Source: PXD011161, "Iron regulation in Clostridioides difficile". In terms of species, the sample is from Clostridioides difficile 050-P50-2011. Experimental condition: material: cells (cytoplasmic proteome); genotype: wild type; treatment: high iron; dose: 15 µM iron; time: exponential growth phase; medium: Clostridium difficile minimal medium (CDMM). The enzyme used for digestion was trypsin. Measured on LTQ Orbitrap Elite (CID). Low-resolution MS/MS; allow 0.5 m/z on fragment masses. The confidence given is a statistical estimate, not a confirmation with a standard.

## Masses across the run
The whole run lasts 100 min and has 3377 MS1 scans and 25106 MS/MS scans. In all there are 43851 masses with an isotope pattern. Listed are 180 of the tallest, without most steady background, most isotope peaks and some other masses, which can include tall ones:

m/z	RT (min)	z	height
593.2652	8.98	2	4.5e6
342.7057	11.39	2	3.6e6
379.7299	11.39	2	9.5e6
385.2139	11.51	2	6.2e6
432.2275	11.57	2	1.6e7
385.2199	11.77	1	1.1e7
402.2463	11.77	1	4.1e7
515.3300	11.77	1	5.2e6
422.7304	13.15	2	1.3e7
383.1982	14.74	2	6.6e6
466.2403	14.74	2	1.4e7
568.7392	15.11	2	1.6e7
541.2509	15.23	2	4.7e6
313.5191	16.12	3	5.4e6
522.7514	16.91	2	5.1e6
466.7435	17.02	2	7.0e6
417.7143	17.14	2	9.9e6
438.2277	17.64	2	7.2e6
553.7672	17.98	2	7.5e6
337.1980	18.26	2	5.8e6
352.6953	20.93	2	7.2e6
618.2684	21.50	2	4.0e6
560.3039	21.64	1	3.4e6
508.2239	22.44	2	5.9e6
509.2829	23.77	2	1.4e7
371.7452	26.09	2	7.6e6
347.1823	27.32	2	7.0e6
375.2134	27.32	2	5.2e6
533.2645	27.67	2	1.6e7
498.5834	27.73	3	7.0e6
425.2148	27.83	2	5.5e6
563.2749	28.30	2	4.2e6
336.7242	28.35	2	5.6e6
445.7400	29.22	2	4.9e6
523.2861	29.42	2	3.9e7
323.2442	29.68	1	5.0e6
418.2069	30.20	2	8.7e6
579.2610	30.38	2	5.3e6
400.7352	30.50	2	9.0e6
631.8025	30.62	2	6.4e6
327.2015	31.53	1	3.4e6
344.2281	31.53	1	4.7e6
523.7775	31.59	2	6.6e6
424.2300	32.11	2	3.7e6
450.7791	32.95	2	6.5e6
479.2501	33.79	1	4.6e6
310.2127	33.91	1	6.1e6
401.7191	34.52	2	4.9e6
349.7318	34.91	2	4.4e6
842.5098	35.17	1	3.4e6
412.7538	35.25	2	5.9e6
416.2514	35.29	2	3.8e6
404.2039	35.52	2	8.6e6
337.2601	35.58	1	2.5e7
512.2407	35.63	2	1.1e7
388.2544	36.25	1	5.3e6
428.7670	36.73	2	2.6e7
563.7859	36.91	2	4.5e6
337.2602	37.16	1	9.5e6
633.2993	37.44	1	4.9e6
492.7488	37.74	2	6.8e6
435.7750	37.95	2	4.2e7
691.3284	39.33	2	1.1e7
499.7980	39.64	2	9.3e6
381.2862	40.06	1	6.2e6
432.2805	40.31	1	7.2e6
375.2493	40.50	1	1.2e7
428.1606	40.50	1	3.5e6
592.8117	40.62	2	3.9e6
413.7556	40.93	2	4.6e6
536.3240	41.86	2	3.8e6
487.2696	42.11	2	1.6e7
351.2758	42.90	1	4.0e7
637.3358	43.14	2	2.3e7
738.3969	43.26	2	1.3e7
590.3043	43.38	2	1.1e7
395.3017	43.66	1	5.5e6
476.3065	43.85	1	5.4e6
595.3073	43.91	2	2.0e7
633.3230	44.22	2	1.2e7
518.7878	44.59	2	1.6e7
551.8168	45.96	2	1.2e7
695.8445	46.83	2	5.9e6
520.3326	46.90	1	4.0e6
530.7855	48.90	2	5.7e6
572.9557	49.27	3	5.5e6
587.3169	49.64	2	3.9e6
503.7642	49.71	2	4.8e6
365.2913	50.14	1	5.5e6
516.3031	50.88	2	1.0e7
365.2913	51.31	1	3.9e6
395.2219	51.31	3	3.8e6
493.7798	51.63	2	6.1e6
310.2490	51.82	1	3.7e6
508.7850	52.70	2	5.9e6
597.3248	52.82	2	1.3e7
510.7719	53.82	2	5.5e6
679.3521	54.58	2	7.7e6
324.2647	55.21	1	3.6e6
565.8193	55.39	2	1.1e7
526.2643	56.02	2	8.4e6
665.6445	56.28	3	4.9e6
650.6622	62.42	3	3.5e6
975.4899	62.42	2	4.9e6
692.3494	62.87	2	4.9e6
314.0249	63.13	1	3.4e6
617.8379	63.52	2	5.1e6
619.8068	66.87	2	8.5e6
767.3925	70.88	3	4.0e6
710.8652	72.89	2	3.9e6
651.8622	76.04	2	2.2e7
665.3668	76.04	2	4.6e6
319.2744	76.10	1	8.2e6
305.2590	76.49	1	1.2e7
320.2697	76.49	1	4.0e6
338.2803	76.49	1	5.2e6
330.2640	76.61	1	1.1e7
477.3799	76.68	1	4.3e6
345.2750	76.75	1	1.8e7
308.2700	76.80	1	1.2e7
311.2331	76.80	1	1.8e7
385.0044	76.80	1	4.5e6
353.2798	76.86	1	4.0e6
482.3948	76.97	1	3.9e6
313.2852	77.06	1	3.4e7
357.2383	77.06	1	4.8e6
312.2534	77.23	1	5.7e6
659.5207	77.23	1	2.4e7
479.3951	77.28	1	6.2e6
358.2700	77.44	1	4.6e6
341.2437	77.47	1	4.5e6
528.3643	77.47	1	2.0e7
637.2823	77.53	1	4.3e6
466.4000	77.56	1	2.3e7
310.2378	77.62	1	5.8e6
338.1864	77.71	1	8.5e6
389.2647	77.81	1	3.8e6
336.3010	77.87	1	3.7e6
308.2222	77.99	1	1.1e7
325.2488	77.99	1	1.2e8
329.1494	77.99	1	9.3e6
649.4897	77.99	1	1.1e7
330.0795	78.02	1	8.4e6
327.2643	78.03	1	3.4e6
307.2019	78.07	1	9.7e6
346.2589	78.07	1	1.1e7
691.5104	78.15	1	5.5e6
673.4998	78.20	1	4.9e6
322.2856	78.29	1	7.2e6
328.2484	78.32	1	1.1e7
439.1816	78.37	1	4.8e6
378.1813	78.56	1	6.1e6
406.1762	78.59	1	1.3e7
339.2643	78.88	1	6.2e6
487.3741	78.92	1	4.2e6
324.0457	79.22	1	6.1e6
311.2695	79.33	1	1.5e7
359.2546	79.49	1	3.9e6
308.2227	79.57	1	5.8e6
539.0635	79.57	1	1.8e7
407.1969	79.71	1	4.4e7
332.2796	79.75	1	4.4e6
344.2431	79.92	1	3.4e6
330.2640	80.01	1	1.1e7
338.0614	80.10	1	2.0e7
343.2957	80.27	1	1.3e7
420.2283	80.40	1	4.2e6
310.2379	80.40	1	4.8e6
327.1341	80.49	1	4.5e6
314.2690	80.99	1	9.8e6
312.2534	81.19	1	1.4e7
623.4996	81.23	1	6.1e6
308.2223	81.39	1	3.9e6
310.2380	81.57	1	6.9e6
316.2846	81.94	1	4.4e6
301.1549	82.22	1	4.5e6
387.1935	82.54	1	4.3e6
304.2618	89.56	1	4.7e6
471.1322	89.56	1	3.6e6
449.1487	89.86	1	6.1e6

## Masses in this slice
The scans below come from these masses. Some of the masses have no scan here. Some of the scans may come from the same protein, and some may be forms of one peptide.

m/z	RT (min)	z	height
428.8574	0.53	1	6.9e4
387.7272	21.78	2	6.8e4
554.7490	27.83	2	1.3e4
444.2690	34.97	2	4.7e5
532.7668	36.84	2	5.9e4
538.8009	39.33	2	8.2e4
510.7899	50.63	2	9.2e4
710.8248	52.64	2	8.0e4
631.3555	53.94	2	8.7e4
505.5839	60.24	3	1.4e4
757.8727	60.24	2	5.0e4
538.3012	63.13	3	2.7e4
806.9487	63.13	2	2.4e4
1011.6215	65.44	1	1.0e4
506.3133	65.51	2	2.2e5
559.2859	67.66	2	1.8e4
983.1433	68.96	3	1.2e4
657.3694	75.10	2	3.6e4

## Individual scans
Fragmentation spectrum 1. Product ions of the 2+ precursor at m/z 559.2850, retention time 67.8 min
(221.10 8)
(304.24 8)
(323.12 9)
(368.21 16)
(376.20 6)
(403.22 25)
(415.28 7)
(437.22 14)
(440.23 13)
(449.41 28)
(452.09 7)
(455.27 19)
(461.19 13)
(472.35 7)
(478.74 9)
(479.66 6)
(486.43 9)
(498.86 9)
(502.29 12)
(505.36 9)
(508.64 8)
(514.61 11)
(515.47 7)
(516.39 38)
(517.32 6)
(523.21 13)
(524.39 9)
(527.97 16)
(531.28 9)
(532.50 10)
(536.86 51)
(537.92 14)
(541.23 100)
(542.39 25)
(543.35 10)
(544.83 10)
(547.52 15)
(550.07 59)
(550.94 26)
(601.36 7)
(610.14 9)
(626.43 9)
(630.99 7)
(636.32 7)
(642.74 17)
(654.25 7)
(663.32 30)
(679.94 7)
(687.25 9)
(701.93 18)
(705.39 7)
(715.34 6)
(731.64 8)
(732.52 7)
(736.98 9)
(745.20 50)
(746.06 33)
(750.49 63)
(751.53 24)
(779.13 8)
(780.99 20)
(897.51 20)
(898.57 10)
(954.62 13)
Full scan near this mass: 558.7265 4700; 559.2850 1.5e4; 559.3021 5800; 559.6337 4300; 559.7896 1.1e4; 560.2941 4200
Ranking:
- YGFSFIVER [firm]
From: AarF/ABC1/UbiB kinase family protein (KRQ00_003086, A0A9P3TZI7)
Peak identities: 221.10 (b2); 304.24 (y2); 368.21 (b3); 403.22 (y3); 437.22 (b4-H2O); 449.41 (y7²⁺); 455.27 (b4); 516.39 (y4); 517.32 (y4 13C); 550.07 (prec-H2O²⁺); 663.32 (y5); 715.34 (b6); 750.49 (y6); 751.53 (y6 13C); 897.51 (y7); 898.57 (y7 13C); 954.62 (y8)

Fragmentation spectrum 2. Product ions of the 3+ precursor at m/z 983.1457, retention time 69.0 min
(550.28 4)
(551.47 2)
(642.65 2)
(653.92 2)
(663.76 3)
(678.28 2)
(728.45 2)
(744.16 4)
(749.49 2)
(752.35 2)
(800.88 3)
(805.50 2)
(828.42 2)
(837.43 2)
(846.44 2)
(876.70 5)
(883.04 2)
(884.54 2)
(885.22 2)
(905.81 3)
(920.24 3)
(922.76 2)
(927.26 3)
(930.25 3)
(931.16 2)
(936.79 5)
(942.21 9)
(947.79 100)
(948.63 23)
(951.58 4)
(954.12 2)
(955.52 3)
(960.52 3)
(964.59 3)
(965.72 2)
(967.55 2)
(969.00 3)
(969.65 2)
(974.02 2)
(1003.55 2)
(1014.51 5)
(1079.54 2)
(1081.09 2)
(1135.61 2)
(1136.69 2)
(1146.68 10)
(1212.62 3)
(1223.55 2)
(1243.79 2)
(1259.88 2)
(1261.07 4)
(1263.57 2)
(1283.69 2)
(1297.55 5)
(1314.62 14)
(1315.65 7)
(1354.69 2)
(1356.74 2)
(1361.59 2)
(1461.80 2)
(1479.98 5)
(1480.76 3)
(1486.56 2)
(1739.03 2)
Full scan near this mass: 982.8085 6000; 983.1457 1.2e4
Ranking: not identified

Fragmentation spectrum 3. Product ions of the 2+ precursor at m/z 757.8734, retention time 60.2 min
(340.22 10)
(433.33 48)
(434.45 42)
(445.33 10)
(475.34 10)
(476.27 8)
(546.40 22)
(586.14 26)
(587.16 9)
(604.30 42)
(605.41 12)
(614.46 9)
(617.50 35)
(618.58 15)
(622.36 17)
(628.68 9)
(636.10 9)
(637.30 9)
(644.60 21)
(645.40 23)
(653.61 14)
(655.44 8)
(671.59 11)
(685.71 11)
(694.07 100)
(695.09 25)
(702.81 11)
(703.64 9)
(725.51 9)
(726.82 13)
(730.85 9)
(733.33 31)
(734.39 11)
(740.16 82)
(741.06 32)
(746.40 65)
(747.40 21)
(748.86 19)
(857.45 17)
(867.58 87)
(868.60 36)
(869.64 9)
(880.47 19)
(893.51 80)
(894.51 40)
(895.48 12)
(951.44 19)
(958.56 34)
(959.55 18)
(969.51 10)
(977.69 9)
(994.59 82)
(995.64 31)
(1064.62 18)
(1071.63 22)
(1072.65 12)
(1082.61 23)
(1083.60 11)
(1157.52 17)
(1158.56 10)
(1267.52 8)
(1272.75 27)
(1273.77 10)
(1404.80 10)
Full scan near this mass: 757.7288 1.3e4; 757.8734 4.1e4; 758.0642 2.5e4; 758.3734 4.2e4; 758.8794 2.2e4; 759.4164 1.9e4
Ranking:
- ELDYTFEAINATK [firm]
From: AarF/ABC1/UbiB kinase family protein (KRQ00_003086, A0A9P3TZI7)
Peak identities: 340.22 (b3-H2O); 433.33 (y4); 546.40 (y5); 604.30 (b5-H2O); 605.41 (b5-H2O 13C); 617.50 (y6); 618.58 (y6 13C); 622.36 (b5); 746.40 (y7); 747.40 (y7 13C); 748.86 (prec-H2O²⁺); 880.47 (b7-H2O); 893.51 (y8); 894.51 (y8 13C); 951.44 (b8-H2O); 969.51 (b8); 994.59 (y9); 995.64 (y9 13C); 1064.62 (b9-H2O); 1082.61 (b9); 1083.60 (b9 13C); 1157.52 (y10); 1158.56 (y10 13C); 1267.52 (b11); 1272.75 (y11); 1273.77 (y11 13C)

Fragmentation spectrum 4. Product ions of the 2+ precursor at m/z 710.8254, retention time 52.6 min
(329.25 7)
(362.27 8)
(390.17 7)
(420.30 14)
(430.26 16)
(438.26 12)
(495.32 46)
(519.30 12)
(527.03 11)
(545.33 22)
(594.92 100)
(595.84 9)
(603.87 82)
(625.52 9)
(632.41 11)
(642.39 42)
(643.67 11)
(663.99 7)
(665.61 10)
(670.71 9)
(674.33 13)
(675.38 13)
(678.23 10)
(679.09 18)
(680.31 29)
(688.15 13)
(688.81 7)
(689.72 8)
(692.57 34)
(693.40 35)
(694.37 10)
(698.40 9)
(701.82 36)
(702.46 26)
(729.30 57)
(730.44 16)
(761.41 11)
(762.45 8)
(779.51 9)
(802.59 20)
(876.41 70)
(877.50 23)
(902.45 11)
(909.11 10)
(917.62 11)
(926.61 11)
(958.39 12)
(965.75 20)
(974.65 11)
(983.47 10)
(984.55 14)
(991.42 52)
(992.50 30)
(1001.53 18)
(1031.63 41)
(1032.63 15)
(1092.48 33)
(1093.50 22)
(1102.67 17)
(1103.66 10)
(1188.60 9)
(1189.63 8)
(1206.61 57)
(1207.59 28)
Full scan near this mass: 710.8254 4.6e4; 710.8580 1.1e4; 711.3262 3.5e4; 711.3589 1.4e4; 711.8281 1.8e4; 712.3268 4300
Ranking:
- TLNTDFSFGSM[Oxidation]GK [firm]
From: AarF/ABC1/UbiB kinase family protein (KRQ00_003086, A0A9P3TZI7)
Peak identities: 329.25 (b3); 420.30 (y4-H2O); 430.26 (b4); 438.26 (y4); 495.32 (y5); 545.33 (b5); 603.87 (y11²⁺); 642.39 (y6); 674.33 (b6-H2O); 701.82 (prec-H2O²⁺); 729.30 (y7); 730.44 (y7 13C); 761.41 (b7-H2O); 779.51 (b7); 876.41 (y8); 877.50 (y8 13C); 926.61 (b8); 983.47 (b9); 991.42 (y9); 992.50 (y9 13C); 1092.48 (y10); 1093.50 (y10 13C); 1188.60 (y11-H2O); 1206.61 (y11); 1207.59 (y11 13C)

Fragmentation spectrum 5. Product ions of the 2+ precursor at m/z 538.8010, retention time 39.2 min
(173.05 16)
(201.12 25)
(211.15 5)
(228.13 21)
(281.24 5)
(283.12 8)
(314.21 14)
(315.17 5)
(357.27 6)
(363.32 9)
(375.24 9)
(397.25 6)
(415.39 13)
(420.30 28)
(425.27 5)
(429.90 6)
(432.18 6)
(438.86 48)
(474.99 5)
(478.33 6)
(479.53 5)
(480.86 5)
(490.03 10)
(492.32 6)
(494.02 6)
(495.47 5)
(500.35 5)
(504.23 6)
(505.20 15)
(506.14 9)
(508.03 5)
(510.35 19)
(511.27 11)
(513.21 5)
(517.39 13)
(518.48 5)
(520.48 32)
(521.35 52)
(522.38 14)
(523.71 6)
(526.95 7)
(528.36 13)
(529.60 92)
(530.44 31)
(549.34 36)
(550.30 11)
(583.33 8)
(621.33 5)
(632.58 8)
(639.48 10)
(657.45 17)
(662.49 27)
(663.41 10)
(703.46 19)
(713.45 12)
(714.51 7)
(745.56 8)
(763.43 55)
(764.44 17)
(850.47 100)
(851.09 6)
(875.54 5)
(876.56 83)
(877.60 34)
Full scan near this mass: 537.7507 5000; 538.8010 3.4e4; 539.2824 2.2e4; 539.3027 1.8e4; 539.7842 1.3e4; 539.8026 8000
Ranking:
- TVITLEGTSR [firm]
From: AarF/ABC1/UbiB kinase family protein (KRQ00_003086, A0A9P3TZI7)
Peak identities: 173.05 (a2); 201.12 (b2); 314.21 (b3); 363.32 (y3); 397.25 (b4-H2O); 415.39 (b4); 420.30 (y4); 438.86 (y8²⁺); 510.35 (b5-H2O); 528.36 (b5); 529.60 (prec-H2O²⁺); 549.34 (y5); 550.30 (y5 13C); 639.48 (b6-H2O); 657.45 (b6); 662.49 (y6); 663.41 (y6 13C); 714.51 (b7); 763.43 (y7); 764.44 (y7 13C); 876.56 (y8); 877.60 (y8 13C)

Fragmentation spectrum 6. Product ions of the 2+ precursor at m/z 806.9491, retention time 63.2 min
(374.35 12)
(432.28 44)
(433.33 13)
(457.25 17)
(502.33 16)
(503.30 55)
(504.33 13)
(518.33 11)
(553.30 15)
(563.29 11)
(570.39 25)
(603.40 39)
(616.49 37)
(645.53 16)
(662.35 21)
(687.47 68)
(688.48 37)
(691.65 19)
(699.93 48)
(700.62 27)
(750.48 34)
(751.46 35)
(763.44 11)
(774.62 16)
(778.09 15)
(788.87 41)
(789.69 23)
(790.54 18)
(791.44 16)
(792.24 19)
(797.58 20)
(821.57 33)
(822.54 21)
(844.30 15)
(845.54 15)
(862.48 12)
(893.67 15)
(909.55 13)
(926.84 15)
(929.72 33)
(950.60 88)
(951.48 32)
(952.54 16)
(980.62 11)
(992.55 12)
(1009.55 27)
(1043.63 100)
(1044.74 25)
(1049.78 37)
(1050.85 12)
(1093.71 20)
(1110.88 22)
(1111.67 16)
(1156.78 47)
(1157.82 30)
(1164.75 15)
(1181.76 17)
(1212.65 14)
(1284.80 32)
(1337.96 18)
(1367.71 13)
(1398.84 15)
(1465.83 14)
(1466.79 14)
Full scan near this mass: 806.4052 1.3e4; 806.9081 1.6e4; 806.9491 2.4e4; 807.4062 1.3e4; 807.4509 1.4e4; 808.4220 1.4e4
Ranking:
- TLNQLNEIALAGVEK [firm]
From: AarF/ABC1/UbiB kinase family protein (KRQ00_003086, A0A9P3TZI7)
Peak identities: 432.28 (y4); 433.33 (y4 13C); 457.25 (b4); 503.30 (y5); 504.33 (y5 13C); 553.30 (b5-NH3); 570.39 (b5); 616.49 (y6); 687.47 (y7); 688.48 (y7 13C); 699.93 (y13²⁺); 909.55 (b8-NH3); 929.72 (y9); 980.62 (b9-NH3); 1043.63 (y10); 1044.74 (y10 13C); 1093.71 (b10-NH3); 1156.78 (y11); 1157.82 (y11 13C); 1164.75 (b11-NH3); 1181.76 (b11); 1284.80 (y12); 1337.96 (b13); 1398.84 (y13); 1466.79 (b14)

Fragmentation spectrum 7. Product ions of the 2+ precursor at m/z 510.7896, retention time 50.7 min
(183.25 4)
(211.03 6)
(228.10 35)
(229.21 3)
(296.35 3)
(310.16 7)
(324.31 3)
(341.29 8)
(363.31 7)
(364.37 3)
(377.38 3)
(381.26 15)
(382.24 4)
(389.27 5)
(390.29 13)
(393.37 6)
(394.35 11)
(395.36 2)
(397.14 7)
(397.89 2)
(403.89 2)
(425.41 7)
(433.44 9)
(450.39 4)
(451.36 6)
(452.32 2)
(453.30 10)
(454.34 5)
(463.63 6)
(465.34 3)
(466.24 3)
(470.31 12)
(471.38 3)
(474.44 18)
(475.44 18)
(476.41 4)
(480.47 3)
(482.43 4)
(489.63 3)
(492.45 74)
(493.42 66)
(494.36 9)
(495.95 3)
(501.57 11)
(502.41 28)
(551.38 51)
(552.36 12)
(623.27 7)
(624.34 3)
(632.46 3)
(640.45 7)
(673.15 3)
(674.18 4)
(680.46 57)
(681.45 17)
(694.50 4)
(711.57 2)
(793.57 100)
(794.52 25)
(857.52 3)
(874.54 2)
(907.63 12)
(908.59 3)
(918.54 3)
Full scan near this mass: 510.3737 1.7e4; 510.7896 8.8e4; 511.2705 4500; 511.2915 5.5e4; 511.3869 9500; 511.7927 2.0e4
Ranking:
- LNIEGIAYK [firm]
From: AarF/ABC1/UbiB kinase family protein (KRQ00_003086, A0A9P3TZI7)
Peak identities: 228.10 (b2); 310.16 (y2); 324.31 (b3-NH3); 341.29 (b3); 363.31 (y3-H2O); 381.26 (y3); 382.24 (y3 13C); 453.30 (b4-NH3); 470.31 (b4); 471.38 (b4 13C); 494.36 (y4); 551.38 (y5); 552.36 (y5 13C); 640.45 (b6); 680.46 (y6); 681.45 (y6 13C); 694.50 (b7-NH3); 711.57 (b7); 793.57 (y7); 794.52 (y7 13C); 857.52 (b8-NH3); 874.54 (b8); 907.63 (y8); 908.59 (y8 13C)

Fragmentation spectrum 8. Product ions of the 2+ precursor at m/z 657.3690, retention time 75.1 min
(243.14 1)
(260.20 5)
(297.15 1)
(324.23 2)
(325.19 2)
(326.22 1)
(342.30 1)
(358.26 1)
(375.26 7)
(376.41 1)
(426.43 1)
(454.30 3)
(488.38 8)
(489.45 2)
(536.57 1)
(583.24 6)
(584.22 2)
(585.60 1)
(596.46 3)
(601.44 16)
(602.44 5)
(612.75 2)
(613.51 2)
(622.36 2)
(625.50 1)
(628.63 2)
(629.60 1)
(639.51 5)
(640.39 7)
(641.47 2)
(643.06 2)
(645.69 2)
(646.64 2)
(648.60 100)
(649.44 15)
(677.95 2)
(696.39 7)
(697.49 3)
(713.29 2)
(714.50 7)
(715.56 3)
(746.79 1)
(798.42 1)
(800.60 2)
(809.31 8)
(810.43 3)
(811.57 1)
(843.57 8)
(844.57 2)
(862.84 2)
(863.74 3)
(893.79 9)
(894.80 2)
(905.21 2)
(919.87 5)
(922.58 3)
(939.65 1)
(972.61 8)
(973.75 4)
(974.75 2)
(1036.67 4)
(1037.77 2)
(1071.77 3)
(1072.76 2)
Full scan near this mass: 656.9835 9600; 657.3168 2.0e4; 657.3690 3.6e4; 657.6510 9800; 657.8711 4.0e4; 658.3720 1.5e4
Ranking:
- QNVEEILLDIK [firm]
From: AarF/ABC1/UbiB kinase family protein (KRQ00_003086, A0A9P3TZI7)
Peak identities: 260.20 (y2); 325.19 (b3-NH3); 375.26 (y3); 376.41 (y3 13C); 454.30 (b4-NH3); 488.38 (y4); 489.45 (y4 13C); 583.24 (b5-NH3); 584.22 (b5-NH3 13C); 601.44 (y5); 602.44 (y5 13C); 648.60 (prec-H2O²⁺); 696.39 (b6-NH3); 714.50 (y6); 715.56 (y6 13C); 843.57 (y7); 844.57 (y7 13C); 922.58 (b8-NH3); 972.61 (y8); 973.75 (y8 13C); 1036.67 (b9-H2O); 1037.77 (b9-H2O 13C); 1071.77 (y9); 1072.76 (y9 13C)

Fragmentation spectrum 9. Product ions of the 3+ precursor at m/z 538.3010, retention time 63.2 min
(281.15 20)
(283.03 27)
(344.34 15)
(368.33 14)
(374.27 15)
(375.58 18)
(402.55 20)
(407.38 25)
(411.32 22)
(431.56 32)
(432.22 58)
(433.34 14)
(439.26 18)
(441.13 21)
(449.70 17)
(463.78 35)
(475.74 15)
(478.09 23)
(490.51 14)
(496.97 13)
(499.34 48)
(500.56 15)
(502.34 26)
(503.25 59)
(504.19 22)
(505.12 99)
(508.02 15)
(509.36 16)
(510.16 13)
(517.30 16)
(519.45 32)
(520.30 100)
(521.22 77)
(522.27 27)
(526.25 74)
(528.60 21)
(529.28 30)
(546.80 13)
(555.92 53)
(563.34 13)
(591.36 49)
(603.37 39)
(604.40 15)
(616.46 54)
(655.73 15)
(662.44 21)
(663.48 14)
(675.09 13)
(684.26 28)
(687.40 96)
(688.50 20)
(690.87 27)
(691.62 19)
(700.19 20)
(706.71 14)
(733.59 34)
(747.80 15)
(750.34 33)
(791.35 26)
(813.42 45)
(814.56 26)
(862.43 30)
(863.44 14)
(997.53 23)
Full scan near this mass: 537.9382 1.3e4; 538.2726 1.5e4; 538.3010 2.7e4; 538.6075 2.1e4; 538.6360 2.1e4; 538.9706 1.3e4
The same neutral mass as scan 6, at another charge and at about the same time. Recurring here: that scan's y4, y5, y6, y7 and y13²⁺.
Ranking:
- TLNQLNEIALAGVEK [firm]
From: AarF/ABC1/UbiB kinase family protein (KRQ00_003086, A0A9P3TZI7)
Peak identities: 344.34 (y7²⁺); 407.38 (b7²⁺); 432.22 (y4); 433.34 (y4 13C); 439.26 (b4-H2O); 463.78 (b8²⁺); 499.34 (b9²⁺); 503.25 (y5); 504.19 (y5 13C); 546.80 (b10-H2O²⁺); 555.92 (b10²⁺); 591.36 (b11²⁺); 616.46 (y6); 684.26 (b6); 687.40 (y7); 688.50 (y7 13C); 700.19 (y13²⁺); 813.42 (b7); 814.56 (b7 13C); 997.53 (b9)

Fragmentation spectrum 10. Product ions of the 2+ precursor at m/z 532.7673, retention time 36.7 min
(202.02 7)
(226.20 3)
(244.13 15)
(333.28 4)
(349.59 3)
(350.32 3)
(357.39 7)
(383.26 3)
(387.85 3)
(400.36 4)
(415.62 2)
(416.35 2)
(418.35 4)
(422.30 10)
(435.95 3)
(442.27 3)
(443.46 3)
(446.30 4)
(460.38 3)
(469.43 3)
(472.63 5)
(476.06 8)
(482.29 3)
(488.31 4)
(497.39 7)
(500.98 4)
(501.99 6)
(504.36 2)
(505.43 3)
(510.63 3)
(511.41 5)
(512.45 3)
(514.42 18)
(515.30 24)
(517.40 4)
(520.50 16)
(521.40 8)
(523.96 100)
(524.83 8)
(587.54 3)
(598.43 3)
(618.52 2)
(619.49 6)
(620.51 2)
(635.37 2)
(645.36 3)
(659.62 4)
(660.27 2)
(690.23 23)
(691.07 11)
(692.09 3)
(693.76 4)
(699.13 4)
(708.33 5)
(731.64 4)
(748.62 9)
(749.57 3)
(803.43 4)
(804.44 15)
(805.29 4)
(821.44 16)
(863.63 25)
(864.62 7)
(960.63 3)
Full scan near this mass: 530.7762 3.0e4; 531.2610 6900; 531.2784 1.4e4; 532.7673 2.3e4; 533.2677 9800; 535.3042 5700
Ranking:
- NSDEVYIPK [firm]
From: AarF/ABC1/UbiB kinase family protein (KRQ00_003086, A0A9P3TZI7)
Peak identities: 244.13 (y2); 357.39 (y3); 446.30 (b4); 520.50 (y4); 523.96 (prec-H2O²⁺); 619.49 (y5); 620.51 (y5 13C); 690.23 (b6-H2O); 691.07 (b6-H2O 13C); 708.33 (b6); 748.62 (y6); 749.57 (y6 13C); 803.43 (b7-H2O); 804.44 (b7-NH3); 805.29 (b7-NH3 13C); 821.44 (b7); 863.63 (y7); 864.62 (y7 13C)

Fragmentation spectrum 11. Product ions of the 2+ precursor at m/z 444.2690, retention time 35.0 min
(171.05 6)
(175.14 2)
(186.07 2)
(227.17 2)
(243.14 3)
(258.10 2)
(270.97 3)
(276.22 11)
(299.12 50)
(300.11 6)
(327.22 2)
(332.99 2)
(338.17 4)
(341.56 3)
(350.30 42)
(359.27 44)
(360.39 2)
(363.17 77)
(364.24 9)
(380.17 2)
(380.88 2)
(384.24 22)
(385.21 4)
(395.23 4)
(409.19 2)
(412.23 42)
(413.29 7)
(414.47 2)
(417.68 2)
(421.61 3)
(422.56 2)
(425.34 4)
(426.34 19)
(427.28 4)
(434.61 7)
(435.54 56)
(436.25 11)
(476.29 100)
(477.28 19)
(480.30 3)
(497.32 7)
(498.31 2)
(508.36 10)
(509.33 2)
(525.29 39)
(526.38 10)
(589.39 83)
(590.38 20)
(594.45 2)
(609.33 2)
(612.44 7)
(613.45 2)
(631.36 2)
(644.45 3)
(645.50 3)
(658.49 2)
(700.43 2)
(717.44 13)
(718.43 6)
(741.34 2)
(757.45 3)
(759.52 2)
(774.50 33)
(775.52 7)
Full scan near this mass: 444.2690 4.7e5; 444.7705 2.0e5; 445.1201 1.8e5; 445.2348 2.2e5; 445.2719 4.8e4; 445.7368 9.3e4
Ranking:
- IGQILSTR [firm]
From: AarF/ABC1/UbiB kinase family protein (KRQ00_003086, A0A9P3TZI7)
Peak identities: 171.05 (b2); 175.14 (y1); 276.22 (y2); 299.12 (b3); 359.27 (y6²⁺); 363.17 (y3); 364.24 (y3 13C); 384.24 (a4); 395.23 (b4-NH3); 412.23 (b4); 413.29 (b4 13C); 435.54 (prec-H2O²⁺); 436.25 (prec-NH3²⁺); 476.29 (y4); 477.28 (y4 13C); 497.32 (a5); 508.36 (b5-NH3); 509.33 (b5-NH3 13C); 525.29 (b5); 526.38 (b5 13C); 589.39 (y5); 590.38 (y5 13C); 612.44 (b6); 613.45 (b6 13C); 700.43 (y6-NH3); 717.44 (y6); 718.43 (y6 13C); 757.45 (y7-NH3); 774.50 (y7); 775.52 (y7 13C)

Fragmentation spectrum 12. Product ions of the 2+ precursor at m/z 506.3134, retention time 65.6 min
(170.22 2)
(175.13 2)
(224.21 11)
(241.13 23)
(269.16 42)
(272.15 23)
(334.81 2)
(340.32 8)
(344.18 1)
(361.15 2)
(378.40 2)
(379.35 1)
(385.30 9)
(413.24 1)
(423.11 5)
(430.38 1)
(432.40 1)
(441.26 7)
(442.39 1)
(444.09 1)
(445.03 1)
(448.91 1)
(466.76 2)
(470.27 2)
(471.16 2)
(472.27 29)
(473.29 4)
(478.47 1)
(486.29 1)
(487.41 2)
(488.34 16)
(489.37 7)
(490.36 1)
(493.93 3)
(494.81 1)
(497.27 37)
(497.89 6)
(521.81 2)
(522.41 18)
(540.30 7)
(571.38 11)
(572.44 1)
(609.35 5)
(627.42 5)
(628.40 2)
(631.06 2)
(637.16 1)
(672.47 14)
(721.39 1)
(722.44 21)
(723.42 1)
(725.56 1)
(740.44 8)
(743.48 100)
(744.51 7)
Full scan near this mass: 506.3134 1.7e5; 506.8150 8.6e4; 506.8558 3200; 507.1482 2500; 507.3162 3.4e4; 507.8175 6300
Ranking:
- IASILEPLR [good]
From: Uncharacterized protein (KRQ00_003777, A0A9P4DBK2)
Peak identities: 272.15 (b3); 385.30 (y3 or b4); 497.27 (prec-H2O²⁺); 722.44 (y6-H2O); 723.42 (y6-H2O 13C); 740.44 (y6)

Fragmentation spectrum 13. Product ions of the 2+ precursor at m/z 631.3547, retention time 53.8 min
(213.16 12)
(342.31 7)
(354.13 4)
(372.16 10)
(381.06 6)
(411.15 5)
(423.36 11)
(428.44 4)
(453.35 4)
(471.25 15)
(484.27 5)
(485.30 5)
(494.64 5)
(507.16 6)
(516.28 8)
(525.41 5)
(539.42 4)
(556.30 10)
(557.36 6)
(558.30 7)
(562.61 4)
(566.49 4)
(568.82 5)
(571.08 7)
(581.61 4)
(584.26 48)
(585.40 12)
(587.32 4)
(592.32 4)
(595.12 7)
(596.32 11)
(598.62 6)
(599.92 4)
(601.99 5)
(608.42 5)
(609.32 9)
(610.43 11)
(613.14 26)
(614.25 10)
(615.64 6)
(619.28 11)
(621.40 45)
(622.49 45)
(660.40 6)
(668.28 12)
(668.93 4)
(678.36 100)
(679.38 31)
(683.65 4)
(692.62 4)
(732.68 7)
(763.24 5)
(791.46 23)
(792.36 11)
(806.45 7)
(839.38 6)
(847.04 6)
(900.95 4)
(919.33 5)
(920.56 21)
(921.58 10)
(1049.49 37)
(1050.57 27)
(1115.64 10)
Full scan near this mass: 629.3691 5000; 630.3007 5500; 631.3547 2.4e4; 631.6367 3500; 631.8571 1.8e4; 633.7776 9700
Ranking:
- VLEELGPTYIK [firm]
From: AarF/ABC1/UbiB kinase family protein (KRQ00_003086, A0A9P3TZI7)
Peak identities: 213.16 (b2); 342.31 (b3); 423.36 (y3); 453.35 (b4-H2O); 471.25 (b4); 525.41 (y9²⁺); 556.30 (a5); 584.26 (b5); 585.40 (b5 13C); 621.40 (y5); 622.49 (prec-H2O²⁺); 660.40 (y6-H2O); 678.36 (y6); 679.38 (y6 13C); 791.46 (y7); 792.36 (y7 13C); 839.38 (b8); 920.56 (y8); 921.58 (y8 13C); 1049.49 (y9); 1050.57 (y9 13C); 1115.64 (b10)

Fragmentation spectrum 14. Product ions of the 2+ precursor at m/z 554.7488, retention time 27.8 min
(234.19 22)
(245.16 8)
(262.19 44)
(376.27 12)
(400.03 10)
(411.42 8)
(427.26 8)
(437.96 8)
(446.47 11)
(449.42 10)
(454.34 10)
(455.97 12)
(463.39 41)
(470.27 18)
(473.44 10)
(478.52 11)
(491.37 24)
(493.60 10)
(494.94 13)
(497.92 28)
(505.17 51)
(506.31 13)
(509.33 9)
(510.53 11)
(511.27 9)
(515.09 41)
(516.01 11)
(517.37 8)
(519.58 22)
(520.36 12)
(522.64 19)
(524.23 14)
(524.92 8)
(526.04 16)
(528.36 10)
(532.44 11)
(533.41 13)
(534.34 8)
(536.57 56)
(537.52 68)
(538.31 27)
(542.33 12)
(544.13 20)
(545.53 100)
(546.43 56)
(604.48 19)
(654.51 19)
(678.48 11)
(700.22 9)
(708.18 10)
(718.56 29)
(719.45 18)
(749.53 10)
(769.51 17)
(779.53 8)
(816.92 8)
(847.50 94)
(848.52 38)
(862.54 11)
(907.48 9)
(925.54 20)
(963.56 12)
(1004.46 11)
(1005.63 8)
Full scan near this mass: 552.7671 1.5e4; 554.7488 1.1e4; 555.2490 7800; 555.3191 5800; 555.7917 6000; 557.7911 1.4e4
Ranking:
- NFENVEDNK [firm]
From: PTS system lactose/cellobiose-family transporter subunit IIC (gmuC_2, A0AAX3GZP0)
Peak identities: 234.19 (a2); 245.16 (b2-NH3); 262.19 (b2); 376.27 (y3); 497.92 (y8²⁺); 505.17 (y4); 506.31 (y4 13C); 545.53 (prec-H2O²⁺); 604.48 (y5 or b5); 718.56 (y6); 719.45 (y6 13C); 847.50 (y7)

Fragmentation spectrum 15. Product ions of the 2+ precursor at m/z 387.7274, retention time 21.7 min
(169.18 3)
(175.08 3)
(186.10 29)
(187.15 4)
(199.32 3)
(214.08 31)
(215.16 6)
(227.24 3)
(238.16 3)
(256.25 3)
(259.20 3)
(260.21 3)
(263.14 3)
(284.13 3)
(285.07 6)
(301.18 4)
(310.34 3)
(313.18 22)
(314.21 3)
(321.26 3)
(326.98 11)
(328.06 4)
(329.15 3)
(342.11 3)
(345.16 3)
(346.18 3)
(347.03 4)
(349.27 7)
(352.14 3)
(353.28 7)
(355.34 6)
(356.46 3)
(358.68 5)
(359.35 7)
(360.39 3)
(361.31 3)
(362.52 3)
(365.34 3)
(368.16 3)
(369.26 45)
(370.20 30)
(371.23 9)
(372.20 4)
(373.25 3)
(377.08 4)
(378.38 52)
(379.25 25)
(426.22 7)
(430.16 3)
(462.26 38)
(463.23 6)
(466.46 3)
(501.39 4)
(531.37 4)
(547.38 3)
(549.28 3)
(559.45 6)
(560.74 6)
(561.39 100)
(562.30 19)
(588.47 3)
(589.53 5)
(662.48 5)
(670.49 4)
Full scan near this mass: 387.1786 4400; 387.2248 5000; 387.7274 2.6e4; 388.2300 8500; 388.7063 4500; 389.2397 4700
Ranking: no peptide assigned

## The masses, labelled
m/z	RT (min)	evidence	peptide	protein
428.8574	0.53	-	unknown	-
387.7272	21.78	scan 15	unknown	-
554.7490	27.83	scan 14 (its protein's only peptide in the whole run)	NFENVEDNK	PTS system lactose/cellobiose-family transporter subunit IIC (A0AAX3GZP0) (rests on one peptide)
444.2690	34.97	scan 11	IGQILSTR	AarF/ABC1/UbiB kinase family protein (A0A9P3TZI7)
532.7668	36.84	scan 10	NSDEVYIPK	AarF/ABC1/UbiB kinase family protein (A0A9P3TZI7)
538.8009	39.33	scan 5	TVITLEGTSR	AarF/ABC1/UbiB kinase family protein (A0A9P3TZI7)
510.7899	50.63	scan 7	LNIEGIAYK	AarF/ABC1/UbiB kinase family protein (A0A9P3TZI7)
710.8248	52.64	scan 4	TLNTDFSFGSM[Oxidation]GK	AarF/ABC1/UbiB kinase family protein (A0A9P3TZI7)
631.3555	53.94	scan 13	VLEELGPTYIK	AarF/ABC1/UbiB kinase family protein (A0A9P3TZI7)
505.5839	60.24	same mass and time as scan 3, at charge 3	ELDYTFEAINATK	AarF/ABC1/UbiB kinase family protein (A0A9P3TZI7)
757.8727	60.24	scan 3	ELDYTFEAINATK	AarF/ABC1/UbiB kinase family protein (A0A9P3TZI7)
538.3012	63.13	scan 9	TLNQLNEIALAGVEK	AarF/ABC1/UbiB kinase family protein (A0A9P3TZI7)
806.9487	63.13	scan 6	TLNQLNEIALAGVEK	AarF/ABC1/UbiB kinase family protein (A0A9P3TZI7)
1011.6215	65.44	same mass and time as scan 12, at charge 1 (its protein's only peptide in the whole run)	IASILEPLR	Uncharacterized protein (A0A9P4DBK2) (rests on one peptide)
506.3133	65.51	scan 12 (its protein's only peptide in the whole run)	IASILEPLR	Uncharacterized protein (A0A9P4DBK2) (rests on one peptide)
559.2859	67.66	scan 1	YGFSFIVER	AarF/ABC1/UbiB kinase family protein (A0A9P3TZI7)
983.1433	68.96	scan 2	unknown	-
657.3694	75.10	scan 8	QNVEEILLDIK	AarF/ABC1/UbiB kinase family protein (A0A9P3TZI7)

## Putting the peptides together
- Scans 1, 3, 4, 5, 6, 7, 8, 9, 10, 11 and 13: 10 peptides of AarF/ABC1/UbiB kinase family protein (KRQ00_003086, A0A9P3TZI7). These scans cover residues 21-38, 60-78, 200-212, 219-227, 314-328, 401-423 and 445-455 of its 554 residues.